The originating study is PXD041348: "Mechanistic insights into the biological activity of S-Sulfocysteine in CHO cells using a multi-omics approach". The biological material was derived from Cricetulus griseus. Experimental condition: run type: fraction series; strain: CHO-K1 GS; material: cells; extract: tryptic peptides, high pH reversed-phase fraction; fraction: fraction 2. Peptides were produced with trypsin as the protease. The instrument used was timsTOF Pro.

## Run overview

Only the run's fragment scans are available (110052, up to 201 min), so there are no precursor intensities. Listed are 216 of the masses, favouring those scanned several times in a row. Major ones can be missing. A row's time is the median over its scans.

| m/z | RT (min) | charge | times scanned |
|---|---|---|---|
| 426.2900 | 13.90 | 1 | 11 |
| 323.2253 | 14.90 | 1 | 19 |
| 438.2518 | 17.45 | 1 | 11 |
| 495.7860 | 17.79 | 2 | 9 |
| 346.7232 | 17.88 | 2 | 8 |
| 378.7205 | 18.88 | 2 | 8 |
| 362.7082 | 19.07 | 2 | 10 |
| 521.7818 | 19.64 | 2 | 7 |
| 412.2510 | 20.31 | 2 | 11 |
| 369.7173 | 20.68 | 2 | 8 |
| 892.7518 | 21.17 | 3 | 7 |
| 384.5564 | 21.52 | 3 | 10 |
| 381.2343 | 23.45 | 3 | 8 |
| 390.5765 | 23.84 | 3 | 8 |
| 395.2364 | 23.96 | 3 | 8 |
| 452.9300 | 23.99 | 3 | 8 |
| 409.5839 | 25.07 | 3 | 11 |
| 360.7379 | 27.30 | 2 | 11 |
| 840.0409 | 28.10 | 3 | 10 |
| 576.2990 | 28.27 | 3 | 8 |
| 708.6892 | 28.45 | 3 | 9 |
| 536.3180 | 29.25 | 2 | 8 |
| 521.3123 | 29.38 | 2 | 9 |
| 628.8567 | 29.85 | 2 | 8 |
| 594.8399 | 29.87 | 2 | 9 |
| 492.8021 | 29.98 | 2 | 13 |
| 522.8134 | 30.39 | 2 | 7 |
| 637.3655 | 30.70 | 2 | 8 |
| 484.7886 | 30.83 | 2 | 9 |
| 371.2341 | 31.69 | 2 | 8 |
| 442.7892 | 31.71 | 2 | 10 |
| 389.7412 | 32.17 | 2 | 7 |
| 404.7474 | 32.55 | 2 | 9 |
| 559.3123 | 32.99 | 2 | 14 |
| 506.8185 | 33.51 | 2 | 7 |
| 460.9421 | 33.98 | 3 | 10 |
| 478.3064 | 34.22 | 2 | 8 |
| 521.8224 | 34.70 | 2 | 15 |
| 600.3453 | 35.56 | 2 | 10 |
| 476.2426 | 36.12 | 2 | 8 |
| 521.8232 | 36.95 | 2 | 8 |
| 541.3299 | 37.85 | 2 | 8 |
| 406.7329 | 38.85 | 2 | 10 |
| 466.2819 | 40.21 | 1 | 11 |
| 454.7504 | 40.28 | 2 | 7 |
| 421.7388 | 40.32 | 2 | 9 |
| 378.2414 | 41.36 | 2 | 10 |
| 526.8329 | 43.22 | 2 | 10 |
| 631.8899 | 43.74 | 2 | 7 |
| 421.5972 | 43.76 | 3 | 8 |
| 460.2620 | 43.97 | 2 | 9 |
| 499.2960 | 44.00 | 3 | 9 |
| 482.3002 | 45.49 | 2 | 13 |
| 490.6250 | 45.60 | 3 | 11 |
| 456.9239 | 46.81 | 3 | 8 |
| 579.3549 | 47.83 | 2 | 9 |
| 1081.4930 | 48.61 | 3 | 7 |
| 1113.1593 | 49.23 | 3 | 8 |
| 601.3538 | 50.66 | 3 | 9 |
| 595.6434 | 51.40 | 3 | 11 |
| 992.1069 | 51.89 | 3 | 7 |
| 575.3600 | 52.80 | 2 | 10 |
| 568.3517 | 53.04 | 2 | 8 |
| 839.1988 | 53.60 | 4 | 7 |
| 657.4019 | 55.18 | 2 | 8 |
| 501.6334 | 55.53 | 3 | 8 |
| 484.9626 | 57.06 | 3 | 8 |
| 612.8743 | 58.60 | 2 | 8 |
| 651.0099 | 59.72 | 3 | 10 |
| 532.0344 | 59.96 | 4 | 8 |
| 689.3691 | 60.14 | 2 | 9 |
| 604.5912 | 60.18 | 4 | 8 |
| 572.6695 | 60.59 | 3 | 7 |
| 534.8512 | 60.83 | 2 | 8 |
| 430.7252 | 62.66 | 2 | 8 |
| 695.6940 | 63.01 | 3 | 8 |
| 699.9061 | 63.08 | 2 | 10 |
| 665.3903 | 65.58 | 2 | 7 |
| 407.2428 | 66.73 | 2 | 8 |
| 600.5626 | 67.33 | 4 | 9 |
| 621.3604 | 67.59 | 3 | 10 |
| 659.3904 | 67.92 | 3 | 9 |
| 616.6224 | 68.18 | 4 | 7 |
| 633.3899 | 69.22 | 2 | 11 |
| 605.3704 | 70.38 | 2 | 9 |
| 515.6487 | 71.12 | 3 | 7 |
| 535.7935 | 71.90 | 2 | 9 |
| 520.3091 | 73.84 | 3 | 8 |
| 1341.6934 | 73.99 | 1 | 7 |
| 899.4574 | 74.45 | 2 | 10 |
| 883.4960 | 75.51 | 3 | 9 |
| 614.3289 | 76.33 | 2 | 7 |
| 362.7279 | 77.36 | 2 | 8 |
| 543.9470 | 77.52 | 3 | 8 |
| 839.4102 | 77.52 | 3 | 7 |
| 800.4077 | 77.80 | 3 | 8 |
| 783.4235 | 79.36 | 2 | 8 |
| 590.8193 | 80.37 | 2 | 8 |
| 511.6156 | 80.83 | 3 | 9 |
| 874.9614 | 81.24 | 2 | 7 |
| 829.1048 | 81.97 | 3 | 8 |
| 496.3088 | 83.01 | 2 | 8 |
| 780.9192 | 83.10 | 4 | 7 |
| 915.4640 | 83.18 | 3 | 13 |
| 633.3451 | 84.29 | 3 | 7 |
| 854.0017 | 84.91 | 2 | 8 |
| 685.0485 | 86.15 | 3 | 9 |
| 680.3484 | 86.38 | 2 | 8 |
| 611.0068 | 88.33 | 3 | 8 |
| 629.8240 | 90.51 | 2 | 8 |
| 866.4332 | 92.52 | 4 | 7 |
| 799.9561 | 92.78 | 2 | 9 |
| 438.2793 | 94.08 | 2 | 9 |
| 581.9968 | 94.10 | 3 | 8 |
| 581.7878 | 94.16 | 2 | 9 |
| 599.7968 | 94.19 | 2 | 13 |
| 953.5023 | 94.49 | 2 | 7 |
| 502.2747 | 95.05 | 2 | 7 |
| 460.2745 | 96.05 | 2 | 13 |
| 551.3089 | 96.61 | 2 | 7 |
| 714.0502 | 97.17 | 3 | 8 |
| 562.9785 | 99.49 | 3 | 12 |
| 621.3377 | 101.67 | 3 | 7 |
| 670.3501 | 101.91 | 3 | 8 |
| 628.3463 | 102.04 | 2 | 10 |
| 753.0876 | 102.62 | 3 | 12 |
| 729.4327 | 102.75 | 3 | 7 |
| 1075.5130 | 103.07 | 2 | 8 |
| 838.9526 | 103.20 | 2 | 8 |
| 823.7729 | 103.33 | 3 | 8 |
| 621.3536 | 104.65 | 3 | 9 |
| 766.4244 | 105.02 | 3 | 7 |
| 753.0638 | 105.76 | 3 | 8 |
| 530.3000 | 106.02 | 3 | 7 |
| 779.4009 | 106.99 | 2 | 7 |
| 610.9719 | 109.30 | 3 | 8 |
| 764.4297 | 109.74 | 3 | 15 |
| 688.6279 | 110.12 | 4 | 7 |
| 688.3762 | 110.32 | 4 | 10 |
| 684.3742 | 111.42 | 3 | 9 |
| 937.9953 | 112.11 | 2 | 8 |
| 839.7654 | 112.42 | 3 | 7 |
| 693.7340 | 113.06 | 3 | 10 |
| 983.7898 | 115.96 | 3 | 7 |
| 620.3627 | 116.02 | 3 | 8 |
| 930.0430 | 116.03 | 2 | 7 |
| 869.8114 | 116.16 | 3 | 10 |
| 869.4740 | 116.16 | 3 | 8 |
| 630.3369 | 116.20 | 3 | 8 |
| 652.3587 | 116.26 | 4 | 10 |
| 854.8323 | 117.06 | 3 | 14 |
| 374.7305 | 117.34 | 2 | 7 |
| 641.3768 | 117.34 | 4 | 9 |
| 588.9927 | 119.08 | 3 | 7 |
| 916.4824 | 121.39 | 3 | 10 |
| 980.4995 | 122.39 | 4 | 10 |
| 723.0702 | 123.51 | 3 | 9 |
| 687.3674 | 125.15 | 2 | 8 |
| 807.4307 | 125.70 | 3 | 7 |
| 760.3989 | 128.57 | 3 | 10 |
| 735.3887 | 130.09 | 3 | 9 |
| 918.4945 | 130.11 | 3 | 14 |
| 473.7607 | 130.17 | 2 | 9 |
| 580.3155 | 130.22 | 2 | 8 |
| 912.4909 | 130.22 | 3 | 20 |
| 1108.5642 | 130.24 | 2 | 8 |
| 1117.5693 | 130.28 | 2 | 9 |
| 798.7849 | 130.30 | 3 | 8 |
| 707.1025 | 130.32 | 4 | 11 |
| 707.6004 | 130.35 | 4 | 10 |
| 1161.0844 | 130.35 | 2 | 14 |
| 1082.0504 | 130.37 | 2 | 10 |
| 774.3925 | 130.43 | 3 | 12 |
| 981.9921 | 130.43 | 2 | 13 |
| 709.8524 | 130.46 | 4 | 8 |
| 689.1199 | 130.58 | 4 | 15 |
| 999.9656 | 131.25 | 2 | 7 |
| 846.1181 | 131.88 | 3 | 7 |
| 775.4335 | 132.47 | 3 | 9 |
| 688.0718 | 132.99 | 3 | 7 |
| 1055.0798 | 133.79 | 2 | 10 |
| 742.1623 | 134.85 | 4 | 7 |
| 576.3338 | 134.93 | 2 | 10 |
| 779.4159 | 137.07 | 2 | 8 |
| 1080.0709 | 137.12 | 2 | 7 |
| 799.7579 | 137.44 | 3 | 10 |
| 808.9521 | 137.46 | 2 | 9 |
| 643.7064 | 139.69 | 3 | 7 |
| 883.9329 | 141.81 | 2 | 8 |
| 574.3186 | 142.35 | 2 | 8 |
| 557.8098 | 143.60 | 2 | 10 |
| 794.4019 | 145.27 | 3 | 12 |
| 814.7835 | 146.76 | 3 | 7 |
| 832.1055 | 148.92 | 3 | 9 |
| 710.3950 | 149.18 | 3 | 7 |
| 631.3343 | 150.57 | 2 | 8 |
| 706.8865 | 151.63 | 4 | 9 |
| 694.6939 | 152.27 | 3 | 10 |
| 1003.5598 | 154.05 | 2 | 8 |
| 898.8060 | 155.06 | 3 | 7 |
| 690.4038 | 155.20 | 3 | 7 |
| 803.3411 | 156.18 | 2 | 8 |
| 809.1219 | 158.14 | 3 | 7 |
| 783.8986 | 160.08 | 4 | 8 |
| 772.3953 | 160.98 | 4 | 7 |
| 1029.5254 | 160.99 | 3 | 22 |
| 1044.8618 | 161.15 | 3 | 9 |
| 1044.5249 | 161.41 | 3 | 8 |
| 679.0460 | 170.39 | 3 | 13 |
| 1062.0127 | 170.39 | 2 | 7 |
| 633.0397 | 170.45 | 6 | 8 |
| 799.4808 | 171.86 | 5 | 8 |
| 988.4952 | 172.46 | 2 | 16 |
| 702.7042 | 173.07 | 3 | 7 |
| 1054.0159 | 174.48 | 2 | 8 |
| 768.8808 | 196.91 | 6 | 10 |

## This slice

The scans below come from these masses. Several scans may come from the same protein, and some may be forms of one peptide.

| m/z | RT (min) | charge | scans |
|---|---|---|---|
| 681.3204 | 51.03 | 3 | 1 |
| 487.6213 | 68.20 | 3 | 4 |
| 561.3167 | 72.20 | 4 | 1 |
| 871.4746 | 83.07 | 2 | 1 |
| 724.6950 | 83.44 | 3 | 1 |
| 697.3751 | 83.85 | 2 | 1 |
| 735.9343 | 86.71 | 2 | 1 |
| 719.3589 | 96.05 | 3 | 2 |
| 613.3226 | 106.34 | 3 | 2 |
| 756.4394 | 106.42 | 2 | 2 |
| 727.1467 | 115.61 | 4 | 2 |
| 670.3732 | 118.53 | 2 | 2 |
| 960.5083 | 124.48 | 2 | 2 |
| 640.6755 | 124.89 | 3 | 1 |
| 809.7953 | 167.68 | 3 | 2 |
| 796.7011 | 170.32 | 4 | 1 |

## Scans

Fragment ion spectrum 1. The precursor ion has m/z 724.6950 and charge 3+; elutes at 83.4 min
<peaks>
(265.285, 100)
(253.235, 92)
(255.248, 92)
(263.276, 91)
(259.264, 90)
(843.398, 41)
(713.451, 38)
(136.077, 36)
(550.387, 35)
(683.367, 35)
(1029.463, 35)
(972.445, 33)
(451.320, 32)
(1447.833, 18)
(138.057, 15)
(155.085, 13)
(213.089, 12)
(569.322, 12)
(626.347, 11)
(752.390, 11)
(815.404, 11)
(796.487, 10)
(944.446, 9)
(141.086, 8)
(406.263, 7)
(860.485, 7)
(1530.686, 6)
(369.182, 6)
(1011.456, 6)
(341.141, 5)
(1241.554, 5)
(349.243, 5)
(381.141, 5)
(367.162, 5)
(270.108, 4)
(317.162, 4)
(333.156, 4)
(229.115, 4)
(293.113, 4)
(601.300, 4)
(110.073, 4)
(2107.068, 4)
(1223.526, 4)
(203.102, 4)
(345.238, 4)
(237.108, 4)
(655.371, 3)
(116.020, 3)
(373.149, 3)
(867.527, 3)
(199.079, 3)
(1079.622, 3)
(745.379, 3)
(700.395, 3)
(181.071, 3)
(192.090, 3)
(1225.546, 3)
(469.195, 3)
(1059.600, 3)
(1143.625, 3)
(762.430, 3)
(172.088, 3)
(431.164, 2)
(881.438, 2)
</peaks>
Annotated peaks: y1 (451.320), y2 (550.387), y3 (713.451), y4 (860.485), b1 (406.263), b2 (569.322), b3 (626.347), b4 (683.367), b5 (843.398), b6 (972.445), b7 (1029.463), b9 (1241.554), y4-CH4SO (796.487), y5-CH4SO (867.527), b7-H2O (1011.456), b9-H2O (1223.526), a4 (655.371), a5 (815.404), a6 (944.446), internal GPD (270.108), Y immonium (136.077)
Proposed peptide: (tmtpro)-TYGGC(cam)EGPDAM(ox)YVK(tmtpro)
How sure: 99%
Not ruled out: none found

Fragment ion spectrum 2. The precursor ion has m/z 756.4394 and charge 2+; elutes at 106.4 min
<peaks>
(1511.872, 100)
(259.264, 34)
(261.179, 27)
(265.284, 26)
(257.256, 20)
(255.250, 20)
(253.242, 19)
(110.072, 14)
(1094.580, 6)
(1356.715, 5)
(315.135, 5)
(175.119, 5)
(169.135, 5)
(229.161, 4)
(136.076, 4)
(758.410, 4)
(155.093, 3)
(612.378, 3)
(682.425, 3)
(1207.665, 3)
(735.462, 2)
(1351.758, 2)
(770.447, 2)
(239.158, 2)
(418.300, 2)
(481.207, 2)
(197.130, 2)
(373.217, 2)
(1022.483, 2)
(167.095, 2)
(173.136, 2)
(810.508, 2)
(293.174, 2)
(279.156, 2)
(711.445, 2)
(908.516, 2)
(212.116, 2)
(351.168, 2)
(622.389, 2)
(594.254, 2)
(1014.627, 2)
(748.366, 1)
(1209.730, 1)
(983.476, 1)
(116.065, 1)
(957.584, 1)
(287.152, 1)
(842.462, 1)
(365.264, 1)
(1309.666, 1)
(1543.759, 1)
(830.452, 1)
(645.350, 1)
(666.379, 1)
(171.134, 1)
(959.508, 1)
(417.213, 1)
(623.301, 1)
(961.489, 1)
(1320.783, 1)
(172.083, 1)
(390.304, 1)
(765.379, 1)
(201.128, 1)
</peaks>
Annotated peaks: y1 (175.119), y10 (1094.580), b1 (418.300), b6 (957.584), b7 (1014.627), a1 (390.304), prec (1511.872)
Proposed peptide: (tmtpro)-LPVETLGPEPR
How sure: 35%
Not ruled out: none of these (confidence 65%)

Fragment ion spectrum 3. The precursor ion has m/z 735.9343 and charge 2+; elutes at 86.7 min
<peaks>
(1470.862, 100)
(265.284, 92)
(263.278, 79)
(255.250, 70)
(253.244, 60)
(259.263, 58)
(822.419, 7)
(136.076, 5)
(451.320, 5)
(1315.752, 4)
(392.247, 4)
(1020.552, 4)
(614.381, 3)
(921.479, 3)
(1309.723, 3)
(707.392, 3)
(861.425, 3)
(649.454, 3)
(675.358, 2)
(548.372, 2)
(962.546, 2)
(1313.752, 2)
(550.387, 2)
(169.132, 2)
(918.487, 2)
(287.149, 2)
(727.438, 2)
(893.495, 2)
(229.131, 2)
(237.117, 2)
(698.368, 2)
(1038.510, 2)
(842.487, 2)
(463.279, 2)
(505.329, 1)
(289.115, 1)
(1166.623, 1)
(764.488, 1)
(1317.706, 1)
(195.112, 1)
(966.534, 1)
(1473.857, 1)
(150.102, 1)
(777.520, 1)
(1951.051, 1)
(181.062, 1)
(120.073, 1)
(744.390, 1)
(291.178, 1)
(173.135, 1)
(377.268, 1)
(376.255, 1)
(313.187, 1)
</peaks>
Annotated peaks: y1 (451.320), y2 (550.387), y3 (649.454), y4 (764.488), y6 (966.534), b1 (392.247), b2 (505.329), b4 (707.392), b5 (822.419), b6 (921.479), b7 (1020.552), a6 (893.495), prec (1470.862)
Proposed peptide: (tmtpro)-SLSDDVVK(tmtpro)
How sure: 85%
Not ruled out: none of these (confidence 15%)

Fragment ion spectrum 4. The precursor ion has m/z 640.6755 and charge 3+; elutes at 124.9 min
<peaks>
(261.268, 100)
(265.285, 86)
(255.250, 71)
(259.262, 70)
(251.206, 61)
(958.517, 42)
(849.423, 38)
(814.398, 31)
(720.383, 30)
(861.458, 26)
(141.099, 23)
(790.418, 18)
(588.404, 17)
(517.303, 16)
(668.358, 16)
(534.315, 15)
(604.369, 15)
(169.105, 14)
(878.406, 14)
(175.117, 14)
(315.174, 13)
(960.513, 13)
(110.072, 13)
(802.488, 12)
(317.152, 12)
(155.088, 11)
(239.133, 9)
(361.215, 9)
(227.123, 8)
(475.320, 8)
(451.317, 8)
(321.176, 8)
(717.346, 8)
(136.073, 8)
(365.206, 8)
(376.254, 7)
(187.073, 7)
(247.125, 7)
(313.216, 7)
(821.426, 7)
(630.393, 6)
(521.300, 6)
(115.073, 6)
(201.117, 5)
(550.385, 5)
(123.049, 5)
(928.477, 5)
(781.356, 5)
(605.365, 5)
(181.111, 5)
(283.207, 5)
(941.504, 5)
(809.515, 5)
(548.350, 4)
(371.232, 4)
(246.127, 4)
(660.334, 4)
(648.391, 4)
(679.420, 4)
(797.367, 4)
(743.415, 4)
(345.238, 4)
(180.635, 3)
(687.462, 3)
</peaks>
Annotated peaks: y1 (175.117), y5 (517.303), y6 (630.393), y7 (790.418), y8 (861.458), y9 (958.517), b2 (534.315), b3 (605.365), b4 (720.383), b5 (849.423), y9-NH3 (941.504), a5 (821.426), prec²⁺ (960.513)
Proposed peptide: (tmtpro)-TQADELPAC(cam)LLSAAR
How sure: 99%
Not ruled out: none found

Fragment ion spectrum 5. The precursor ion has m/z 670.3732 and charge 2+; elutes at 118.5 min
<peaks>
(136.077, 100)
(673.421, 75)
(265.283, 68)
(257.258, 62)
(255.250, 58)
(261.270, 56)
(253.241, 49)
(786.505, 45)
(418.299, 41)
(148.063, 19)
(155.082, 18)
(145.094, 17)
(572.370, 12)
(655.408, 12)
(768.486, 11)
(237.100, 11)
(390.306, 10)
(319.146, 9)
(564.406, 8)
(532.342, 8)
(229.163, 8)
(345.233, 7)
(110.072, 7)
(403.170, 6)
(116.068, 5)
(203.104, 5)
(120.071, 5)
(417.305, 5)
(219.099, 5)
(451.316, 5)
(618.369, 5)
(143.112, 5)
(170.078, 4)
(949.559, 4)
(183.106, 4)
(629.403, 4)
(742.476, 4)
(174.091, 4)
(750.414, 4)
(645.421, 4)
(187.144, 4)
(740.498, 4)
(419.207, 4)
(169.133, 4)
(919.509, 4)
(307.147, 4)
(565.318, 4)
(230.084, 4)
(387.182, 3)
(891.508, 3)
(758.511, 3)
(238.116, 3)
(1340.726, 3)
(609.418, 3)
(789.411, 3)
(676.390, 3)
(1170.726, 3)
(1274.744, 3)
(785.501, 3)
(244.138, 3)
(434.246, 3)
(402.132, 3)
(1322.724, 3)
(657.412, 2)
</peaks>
Annotated peaks: y1 (148.063), y2 (219.099), b1 (418.299), b3 (572.370), b4 (673.421), b5 (786.505), b6 (949.559), b4-H2O (655.408), b5-H2O (768.486), a1 (390.306), a5 (758.511), Y immonium (136.077)
Proposed peptide: (tmtpro)-LPGTIYTAAE
How sure: 99%
Not ruled out: none found

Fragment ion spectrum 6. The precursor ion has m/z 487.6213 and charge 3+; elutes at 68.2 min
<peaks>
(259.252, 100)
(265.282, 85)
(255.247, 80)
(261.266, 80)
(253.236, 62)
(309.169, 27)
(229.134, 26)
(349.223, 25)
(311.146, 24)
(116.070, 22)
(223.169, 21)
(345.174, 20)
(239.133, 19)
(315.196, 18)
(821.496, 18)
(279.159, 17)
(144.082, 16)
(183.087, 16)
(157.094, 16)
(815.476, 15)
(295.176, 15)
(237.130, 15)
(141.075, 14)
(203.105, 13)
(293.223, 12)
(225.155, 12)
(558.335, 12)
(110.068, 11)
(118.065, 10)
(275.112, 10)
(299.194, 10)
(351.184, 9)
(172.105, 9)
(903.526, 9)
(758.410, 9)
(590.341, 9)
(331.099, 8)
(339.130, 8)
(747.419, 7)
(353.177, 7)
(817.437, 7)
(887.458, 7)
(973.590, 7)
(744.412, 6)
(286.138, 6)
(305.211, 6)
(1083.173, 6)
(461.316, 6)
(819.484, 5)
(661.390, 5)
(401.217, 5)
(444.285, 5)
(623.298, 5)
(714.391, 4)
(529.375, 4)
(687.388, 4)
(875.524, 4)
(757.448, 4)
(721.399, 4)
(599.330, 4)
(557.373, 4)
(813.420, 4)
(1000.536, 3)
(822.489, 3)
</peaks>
Annotated peaks: y5 (558.335), y6 (687.388), y7 (758.410), y8 (887.458), y9 (1000.536), b1 (461.316), b5 (903.526), b2-NH3 (557.373), b4-NH3 (757.448), a5 (875.524)
Proposed peptide: (tmtpro)-RLEAEAQALR
How sure: 90%
Not ruled out: none found

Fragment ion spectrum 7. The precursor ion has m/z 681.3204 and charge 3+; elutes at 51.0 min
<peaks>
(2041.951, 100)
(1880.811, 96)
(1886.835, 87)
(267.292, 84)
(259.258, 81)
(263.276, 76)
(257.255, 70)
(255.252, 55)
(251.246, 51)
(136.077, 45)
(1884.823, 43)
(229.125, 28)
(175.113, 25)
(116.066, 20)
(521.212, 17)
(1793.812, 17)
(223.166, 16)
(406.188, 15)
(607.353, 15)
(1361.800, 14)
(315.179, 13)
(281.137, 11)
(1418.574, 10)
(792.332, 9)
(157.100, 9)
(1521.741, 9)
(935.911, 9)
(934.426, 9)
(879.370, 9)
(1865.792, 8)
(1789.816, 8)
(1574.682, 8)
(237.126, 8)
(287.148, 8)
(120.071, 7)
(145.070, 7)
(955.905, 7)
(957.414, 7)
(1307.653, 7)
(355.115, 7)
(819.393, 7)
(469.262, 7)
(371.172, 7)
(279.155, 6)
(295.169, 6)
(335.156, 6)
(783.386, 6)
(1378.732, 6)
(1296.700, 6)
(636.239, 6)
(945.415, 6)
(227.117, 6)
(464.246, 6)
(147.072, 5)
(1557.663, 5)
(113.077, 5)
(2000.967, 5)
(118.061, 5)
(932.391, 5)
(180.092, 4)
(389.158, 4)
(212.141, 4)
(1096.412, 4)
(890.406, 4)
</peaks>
Annotated peaks: y3 (406.188), y4 (521.212), y5 (636.239), y7 (792.332), y8 (879.370), y10 (1096.412), y13 (1418.574), y14 (1574.682), b9 (1307.653), b11 (1521.741), b14²⁺ (934.426), y2-NH3 (229.125), y3-NH3 (389.158), y14-NH3 (1557.663), b2-NH3 (607.353), b13-NH3²⁺ (890.406), prec (2041.951), Y immonium (136.077)
Proposed peptide: (tmtpro)-YRPPQGC(cam)SGVDDC(cam)AR
How sure: 99%
Not ruled out: none found

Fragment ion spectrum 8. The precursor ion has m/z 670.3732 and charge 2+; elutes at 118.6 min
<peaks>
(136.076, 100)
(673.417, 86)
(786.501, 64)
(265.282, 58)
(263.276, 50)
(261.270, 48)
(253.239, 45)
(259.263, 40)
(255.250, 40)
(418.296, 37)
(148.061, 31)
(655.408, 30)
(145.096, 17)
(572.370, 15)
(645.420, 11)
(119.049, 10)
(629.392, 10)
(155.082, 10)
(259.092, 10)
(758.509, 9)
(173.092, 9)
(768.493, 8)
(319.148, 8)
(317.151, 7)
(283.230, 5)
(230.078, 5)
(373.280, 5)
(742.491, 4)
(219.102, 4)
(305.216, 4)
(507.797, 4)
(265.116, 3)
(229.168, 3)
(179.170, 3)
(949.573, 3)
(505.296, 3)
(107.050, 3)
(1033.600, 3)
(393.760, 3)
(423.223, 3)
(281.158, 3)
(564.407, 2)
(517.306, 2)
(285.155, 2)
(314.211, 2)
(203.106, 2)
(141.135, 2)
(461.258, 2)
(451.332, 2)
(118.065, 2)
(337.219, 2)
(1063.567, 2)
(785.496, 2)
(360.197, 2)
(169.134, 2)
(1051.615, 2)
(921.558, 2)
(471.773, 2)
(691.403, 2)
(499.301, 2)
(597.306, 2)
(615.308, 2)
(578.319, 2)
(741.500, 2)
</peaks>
Same precursor as scan 5 and at about the same time. The peaks in common include scan 5's b1, b3, b4, b5 and y1.
Annotated peaks: y1 (148.061), b1 (418.296), b3 (572.370), b4 (673.417), b5 (786.501), b4-H2O (655.408), b5-H2O (768.493), a4 (645.420), a5 (758.509), internal TA-CO (145.096), internal PG (155.082), internal TA (173.092), internal YT (265.116), Y immonium (136.076)
Proposed peptide: (tmtpro)-LPGTIYTAAE
How sure: 99%
Not ruled out: none found

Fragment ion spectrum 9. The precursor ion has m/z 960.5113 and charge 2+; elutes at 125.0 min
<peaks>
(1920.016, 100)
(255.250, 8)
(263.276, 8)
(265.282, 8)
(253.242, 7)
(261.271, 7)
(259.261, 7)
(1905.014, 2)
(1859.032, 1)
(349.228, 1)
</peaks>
Annotated peaks: prec (1920.016)
Proposed peptide: (tmtpro)-TQADELPAC(cam)LLSAAR
How sure: 60%
Not ruled out: none of these (confidence 40%)

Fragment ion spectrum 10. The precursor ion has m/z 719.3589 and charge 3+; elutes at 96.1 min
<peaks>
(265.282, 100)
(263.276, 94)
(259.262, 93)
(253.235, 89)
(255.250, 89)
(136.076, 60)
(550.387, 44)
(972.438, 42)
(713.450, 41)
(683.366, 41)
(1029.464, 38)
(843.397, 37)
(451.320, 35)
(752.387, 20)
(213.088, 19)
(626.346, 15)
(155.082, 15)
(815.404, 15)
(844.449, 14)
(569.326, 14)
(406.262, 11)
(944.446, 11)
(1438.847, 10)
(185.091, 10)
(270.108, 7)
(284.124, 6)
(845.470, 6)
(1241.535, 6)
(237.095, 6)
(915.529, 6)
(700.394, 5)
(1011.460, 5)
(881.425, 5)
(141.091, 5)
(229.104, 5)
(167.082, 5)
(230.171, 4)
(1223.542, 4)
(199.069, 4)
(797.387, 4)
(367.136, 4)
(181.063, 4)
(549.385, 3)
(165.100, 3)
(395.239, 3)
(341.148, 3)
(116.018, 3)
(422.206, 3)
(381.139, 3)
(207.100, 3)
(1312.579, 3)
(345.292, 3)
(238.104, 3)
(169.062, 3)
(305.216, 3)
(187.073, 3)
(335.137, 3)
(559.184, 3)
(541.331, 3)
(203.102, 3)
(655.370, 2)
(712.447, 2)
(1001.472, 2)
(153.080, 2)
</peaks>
Compared with scan 1, the neutral mass is about 16.01 Da lighter. Recurring here: that scan's b4, b5, b6, b7, b9, y1, y2 and y3.
Annotated peaks: y1 (451.320), y2 (550.387), y3 (713.450), y5 (915.529), b1 (406.262), b2 (569.326), b3 (626.346), b4 (683.366), b5 (843.397), b6 (972.438), b7 (1029.464), b9 (1241.535), b10 (1312.579), b7-H2O (1011.460), a2 (541.331), a4 (655.370), a5 (815.404), a6 (944.446), a7 (1001.472), internal GPD (270.108), internal EGP (284.124), internal GPDA (341.148), Y immonium (136.076), intact tag (305.216)
Proposed peptide: (tmtpro)-TYGGC(cam)EGPDAMYVK(tmtpro)
How sure: 99%
Not ruled out: none found

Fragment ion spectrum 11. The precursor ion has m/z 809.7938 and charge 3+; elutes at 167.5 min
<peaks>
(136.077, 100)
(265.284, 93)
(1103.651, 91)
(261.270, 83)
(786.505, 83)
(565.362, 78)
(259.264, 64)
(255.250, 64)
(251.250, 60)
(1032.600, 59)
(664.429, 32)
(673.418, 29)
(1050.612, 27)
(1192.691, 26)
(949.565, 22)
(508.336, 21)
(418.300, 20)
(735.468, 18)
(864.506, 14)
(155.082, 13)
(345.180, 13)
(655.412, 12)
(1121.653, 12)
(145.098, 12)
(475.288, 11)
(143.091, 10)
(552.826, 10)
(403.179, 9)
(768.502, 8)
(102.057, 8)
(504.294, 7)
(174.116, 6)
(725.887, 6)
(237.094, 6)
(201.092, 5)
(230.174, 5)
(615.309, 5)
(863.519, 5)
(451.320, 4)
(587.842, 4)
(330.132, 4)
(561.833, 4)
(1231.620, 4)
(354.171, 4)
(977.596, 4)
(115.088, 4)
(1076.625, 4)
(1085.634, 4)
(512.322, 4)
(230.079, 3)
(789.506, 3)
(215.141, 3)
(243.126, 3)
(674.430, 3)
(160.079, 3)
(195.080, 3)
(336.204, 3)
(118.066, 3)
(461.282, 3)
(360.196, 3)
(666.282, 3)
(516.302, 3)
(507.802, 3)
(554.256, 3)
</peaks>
Relative to scan 5, this peptide measures about 1087.63 Da heavier. Recurring here: that scan's b1, b4, b5 and b6.
Annotated peaks: y1 (451.320), y2 (508.336), y3 (565.362), y4 (664.429), y5 (735.468), y6 (864.506), y7 (977.596), b1 (418.300), b4 (673.418), b5 (786.505), b6 (949.565), b7 (1050.612), b8 (1121.653), b9 (1192.691), b4-H2O (655.412), b5-H2O (768.502), b7-H2O (1032.600), b8-H2O (1103.651), internal PG (155.082), internal TI (215.141), internal AEE (330.132), Y immonium (136.077)
Proposed peptide: (tmtpro)-LPGTIYTAAEEIEAVGGK(tmtpro)
How sure: 99%
Not ruled out: none found

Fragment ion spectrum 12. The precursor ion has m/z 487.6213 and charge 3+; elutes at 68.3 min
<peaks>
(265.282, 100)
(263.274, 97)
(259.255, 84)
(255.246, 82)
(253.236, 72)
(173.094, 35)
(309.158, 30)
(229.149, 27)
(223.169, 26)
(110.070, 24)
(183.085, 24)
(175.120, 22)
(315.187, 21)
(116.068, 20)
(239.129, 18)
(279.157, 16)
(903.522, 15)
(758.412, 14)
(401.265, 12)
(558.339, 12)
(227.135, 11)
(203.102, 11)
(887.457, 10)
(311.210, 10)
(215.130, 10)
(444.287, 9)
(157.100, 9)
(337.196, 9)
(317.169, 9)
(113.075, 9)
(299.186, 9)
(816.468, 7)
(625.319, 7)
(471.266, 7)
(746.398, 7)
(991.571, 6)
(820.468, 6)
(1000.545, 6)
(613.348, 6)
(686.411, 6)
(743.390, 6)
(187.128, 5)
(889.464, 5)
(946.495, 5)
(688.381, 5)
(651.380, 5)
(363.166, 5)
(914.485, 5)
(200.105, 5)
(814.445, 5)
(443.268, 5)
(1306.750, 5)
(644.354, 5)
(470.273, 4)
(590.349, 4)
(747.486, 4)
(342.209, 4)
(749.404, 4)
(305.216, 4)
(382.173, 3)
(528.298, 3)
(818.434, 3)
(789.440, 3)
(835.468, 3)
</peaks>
Same precursor as scan 6 and at about the same time. The peaks in common include scan 6's b5, y5, y7, y8 and y9.
Annotated peaks: y1 (175.120), y5 (558.339), y7 (758.412), y8 (887.457), y9 (1000.545), b5 (903.522), y3-NH3 (342.209), y4-NH3 (470.273), b3-NH3 (686.411), b5-H2O²⁺ (443.268), intact tag (305.216)
Proposed peptide: (tmtpro)-RLEAEAQALR
How sure: 90%
Not ruled out: none found

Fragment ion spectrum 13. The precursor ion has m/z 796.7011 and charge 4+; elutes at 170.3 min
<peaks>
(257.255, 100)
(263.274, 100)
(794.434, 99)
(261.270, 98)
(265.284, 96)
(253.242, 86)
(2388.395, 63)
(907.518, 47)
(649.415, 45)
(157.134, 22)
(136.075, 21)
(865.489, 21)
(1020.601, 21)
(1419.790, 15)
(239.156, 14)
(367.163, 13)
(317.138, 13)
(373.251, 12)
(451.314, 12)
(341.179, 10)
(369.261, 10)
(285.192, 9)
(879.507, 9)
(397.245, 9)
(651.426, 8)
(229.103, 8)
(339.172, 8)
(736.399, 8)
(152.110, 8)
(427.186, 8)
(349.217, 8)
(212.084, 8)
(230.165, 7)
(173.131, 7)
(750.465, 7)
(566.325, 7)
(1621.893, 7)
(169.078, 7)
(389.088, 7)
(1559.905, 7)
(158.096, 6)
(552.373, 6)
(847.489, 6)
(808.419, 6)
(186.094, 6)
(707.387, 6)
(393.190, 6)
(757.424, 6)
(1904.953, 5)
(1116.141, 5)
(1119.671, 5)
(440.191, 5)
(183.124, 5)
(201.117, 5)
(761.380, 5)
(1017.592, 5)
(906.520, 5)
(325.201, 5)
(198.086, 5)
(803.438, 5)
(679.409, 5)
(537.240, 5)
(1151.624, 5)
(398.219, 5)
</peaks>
Annotated peaks: y1 (451.314), y2 (552.373), y3 (649.415), y4 (750.465), y5 (865.489), b3 (566.325), b4 (679.409), b5 (794.434), b6 (907.518), b7 (1020.601), b8 (1119.671), y5-H2O (847.489)
Proposed peptide: (tmtpro)-FGGIDILVNNASAISLTNTLDTPTK(tmtpro)
How sure: 90%
Not ruled out: none found

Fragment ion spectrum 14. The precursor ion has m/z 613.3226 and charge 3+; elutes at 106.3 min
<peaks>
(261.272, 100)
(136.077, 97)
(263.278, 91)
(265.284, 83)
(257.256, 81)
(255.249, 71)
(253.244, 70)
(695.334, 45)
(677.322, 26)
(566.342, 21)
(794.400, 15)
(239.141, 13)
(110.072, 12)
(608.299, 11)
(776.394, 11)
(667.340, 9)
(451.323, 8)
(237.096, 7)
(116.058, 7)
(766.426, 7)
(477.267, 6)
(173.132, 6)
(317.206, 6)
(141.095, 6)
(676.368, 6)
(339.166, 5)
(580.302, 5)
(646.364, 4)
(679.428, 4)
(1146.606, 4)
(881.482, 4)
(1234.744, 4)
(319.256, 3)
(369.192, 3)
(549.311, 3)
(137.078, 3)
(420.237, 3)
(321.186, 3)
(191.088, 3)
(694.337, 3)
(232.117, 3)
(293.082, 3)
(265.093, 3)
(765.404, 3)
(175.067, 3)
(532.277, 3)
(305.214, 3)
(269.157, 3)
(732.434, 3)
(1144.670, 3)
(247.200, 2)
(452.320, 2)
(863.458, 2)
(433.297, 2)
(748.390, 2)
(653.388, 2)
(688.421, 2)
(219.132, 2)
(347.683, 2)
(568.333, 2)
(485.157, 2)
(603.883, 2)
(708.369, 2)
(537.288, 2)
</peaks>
Annotated peaks: y1 (451.323), y2 (566.342), y3 (679.428), y5 (881.482), b1 (420.237), b2 (477.267), b3 (608.299), b4 (695.334), b5 (794.400), y2-NH3 (549.311), b4-H2O (677.322), b5-H2O (776.394), a3 (580.302), a4 (667.340), Y immonium (136.077), intact tag (305.214)
Proposed peptide: (tmtpro)-DGMSVYDSLDK(tmtpro)
How sure: 99%
Not ruled out: none found

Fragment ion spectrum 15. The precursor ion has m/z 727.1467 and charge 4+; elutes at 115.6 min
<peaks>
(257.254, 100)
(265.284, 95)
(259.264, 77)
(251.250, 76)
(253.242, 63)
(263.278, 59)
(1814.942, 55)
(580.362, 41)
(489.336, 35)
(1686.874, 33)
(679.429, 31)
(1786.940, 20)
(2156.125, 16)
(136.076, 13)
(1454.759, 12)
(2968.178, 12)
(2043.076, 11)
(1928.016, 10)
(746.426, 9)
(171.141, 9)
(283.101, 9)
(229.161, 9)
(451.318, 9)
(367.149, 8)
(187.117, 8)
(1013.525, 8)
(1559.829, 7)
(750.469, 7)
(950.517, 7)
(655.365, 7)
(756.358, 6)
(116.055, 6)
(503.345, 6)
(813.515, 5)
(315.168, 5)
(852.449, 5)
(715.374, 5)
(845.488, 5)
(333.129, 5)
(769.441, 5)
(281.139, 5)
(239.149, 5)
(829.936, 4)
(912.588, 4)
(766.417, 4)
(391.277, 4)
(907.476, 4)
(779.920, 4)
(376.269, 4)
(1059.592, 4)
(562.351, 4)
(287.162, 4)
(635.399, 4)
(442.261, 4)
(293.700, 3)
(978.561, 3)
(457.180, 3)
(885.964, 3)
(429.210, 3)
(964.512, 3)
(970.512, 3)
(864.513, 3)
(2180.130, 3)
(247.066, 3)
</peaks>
Annotated peaks: y1 (451.318), y2 (580.362), y3 (679.429), y4 (750.469), y5 (864.513), y6 (978.561), b2 (489.336), b4 (746.426), b5 (845.488), b7 (1059.592), b11²⁺ (779.920), b12 (1686.874), b13 (1814.942), b14 (1928.016), b14²⁺ (964.512), b16 (2156.125), y2-H2O (562.351), y15-H2O (2043.076), a13 (1786.940)
Proposed peptide: (tmtpro)-ALPC(cam)VVDVRDEQQINNAVEK(tmtpro)
How sure: 99%
Not ruled out: none found

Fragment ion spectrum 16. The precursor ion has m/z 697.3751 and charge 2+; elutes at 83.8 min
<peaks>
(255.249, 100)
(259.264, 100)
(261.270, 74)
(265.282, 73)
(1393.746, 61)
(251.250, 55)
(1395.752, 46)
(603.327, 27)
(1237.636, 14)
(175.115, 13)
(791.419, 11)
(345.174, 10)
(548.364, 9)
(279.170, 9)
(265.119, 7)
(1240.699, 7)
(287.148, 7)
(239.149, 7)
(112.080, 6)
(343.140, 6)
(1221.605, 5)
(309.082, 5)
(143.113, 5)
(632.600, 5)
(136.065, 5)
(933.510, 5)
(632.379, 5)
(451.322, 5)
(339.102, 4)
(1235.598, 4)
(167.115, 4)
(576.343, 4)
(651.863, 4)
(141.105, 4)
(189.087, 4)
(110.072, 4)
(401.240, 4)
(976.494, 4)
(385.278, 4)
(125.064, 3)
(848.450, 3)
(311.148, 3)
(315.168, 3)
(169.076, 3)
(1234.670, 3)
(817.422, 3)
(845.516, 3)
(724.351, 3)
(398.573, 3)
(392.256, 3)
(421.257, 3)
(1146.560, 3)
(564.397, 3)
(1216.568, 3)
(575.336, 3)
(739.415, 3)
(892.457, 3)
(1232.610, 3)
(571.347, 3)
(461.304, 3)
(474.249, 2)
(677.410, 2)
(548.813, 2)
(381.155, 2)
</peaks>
Annotated peaks: none made
Proposed peptide: not identified

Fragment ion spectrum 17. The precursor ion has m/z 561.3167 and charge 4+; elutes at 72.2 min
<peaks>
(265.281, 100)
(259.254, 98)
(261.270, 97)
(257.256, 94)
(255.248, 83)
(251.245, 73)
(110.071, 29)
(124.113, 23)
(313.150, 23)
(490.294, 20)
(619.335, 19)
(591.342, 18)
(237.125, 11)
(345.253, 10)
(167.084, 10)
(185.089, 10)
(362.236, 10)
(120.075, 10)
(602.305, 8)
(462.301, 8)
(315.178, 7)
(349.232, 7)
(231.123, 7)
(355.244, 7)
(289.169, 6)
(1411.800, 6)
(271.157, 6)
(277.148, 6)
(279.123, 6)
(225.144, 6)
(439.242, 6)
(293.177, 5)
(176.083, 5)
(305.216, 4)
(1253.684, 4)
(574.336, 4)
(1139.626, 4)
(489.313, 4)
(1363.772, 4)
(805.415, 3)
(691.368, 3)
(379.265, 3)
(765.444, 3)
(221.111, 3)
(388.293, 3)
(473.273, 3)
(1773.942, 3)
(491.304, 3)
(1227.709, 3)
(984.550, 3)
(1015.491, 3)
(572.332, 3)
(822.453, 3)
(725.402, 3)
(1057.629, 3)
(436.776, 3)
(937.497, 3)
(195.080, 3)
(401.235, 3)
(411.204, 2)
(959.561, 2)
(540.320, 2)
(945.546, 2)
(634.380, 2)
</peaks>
Annotated peaks: y4²⁺ (436.776), b1 (362.236), b2 (490.294), b3 (619.335), b7 (1015.491), y5-NH3 (984.550), b2-NH3 (473.273), b3-NH3 (602.305), a2 (462.301), a3 (591.342), H immonium (110.071), intact tag (305.216)
Proposed peptide: (tmtpro)-GQEPDPSLLEQHK(tmtpro)R
How sure: 90%
Not ruled out: none found

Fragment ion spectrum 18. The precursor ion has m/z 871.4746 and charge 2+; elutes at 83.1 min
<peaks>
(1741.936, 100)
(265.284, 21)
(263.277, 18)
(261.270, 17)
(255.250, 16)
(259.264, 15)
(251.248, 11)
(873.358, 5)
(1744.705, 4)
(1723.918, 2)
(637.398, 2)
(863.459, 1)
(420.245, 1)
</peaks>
Annotated peaks: y2 (637.398), b1 (420.245), prec (1741.936)
Proposed peptide: (tmtpro)-DGNGEATGVWK(tmtpro)
How sure: 60%
Not ruled out: none of these (confidence 40%)

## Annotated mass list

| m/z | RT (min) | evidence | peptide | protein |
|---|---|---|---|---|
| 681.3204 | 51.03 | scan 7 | (tmtpro)-YRPPQGC(cam)SGVDDC(cam)AR | Pbxip1 |
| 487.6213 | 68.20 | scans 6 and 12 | (tmtpro)-RLEAEAQALR | Pbxip1 |
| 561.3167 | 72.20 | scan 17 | (tmtpro)-GQEPDPSLLEQHK(tmtpro)R | Pbxip1 |
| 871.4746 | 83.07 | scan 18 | (tmtpro)-DGNGEATGVWK(tmtpro) (uncertain) | Pbxip1, if the peptide is right |
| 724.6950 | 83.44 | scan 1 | (tmtpro)-TYGGC(cam)EGPDAM(ox)YVK(tmtpro) | Eloc |
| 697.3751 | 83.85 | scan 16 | unknown | - |
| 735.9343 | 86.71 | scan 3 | (tmtpro)-SLSDDVVK(tmtpro) | Hydroxysteroid dehydrogenase-like protein 2 (G3HPK0) |
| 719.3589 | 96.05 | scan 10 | (tmtpro)-TYGGC(cam)EGPDAMYVK(tmtpro) | Eloc |
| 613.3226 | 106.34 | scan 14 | (tmtpro)-DGMSVYDSLDK(tmtpro) | non-specific serine/threonine protein kinase (A0A061HV82) |
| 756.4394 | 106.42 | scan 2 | (tmtpro)-LPVETLGPEPR (only a guess) | Pbxip1, if the peptide is right |
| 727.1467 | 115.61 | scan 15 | (tmtpro)-ALPC(cam)VVDVRDEQQINNAVEK(tmtpro) | Hydroxysteroid dehydrogenase-like protein 2 (G3HPK0) |
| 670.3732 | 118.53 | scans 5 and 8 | (tmtpro)-LPGTIYTAAE | Hydroxysteroid dehydrogenase-like protein 2 (G3HPK0) |
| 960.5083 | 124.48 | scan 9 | (tmtpro)-TQADELPAC(cam)LLSAAR (uncertain) | non-specific serine/threonine protein kinase (A0A061HV82), if the peptide is right |
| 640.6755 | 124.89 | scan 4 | (tmtpro)-TQADELPAC(cam)LLSAAR | non-specific serine/threonine protein kinase (A0A061HV82) |
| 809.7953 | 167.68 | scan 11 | (tmtpro)-LPGTIYTAAEEIEAVGGK(tmtpro) | Hydroxysteroid dehydrogenase-like protein 2 (G3HPK0) |
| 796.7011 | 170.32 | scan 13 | (tmtpro)-FGGIDILVNNASAISLTNTLDTPTK(tmtpro) | Hydroxysteroid dehydrogenase-like protein 2 (G3HPK0) |

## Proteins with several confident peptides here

- Scans 3, 5, 8, 11, 13 and 15: 5 peptides of Hydroxysteroid dehydrogenase-like protein 2 (I79_012714, G3HPK0). These scans cover residues 50-87, 92-116 and 417-424 of its 515 residues.
- Scans 4 and 14: 2 peptides of non-specific serine/threonine protein kinase (H671_xg19934, A0A061HV82). These scans cover residues 166-176 and 720-734 of its 737 residues. Scan 9 may belong here too.
- Scans 6, 7, 12 and 17: 3 peptides of Pre-B-cell leukemia transcription factor-interacting protein 1 isoform X1 (Pbxip1, A0A9J7J9V7). These scans cover residues 373-395 and 656-670 of its 805 residues. Scans 2 and 18 may belong here too.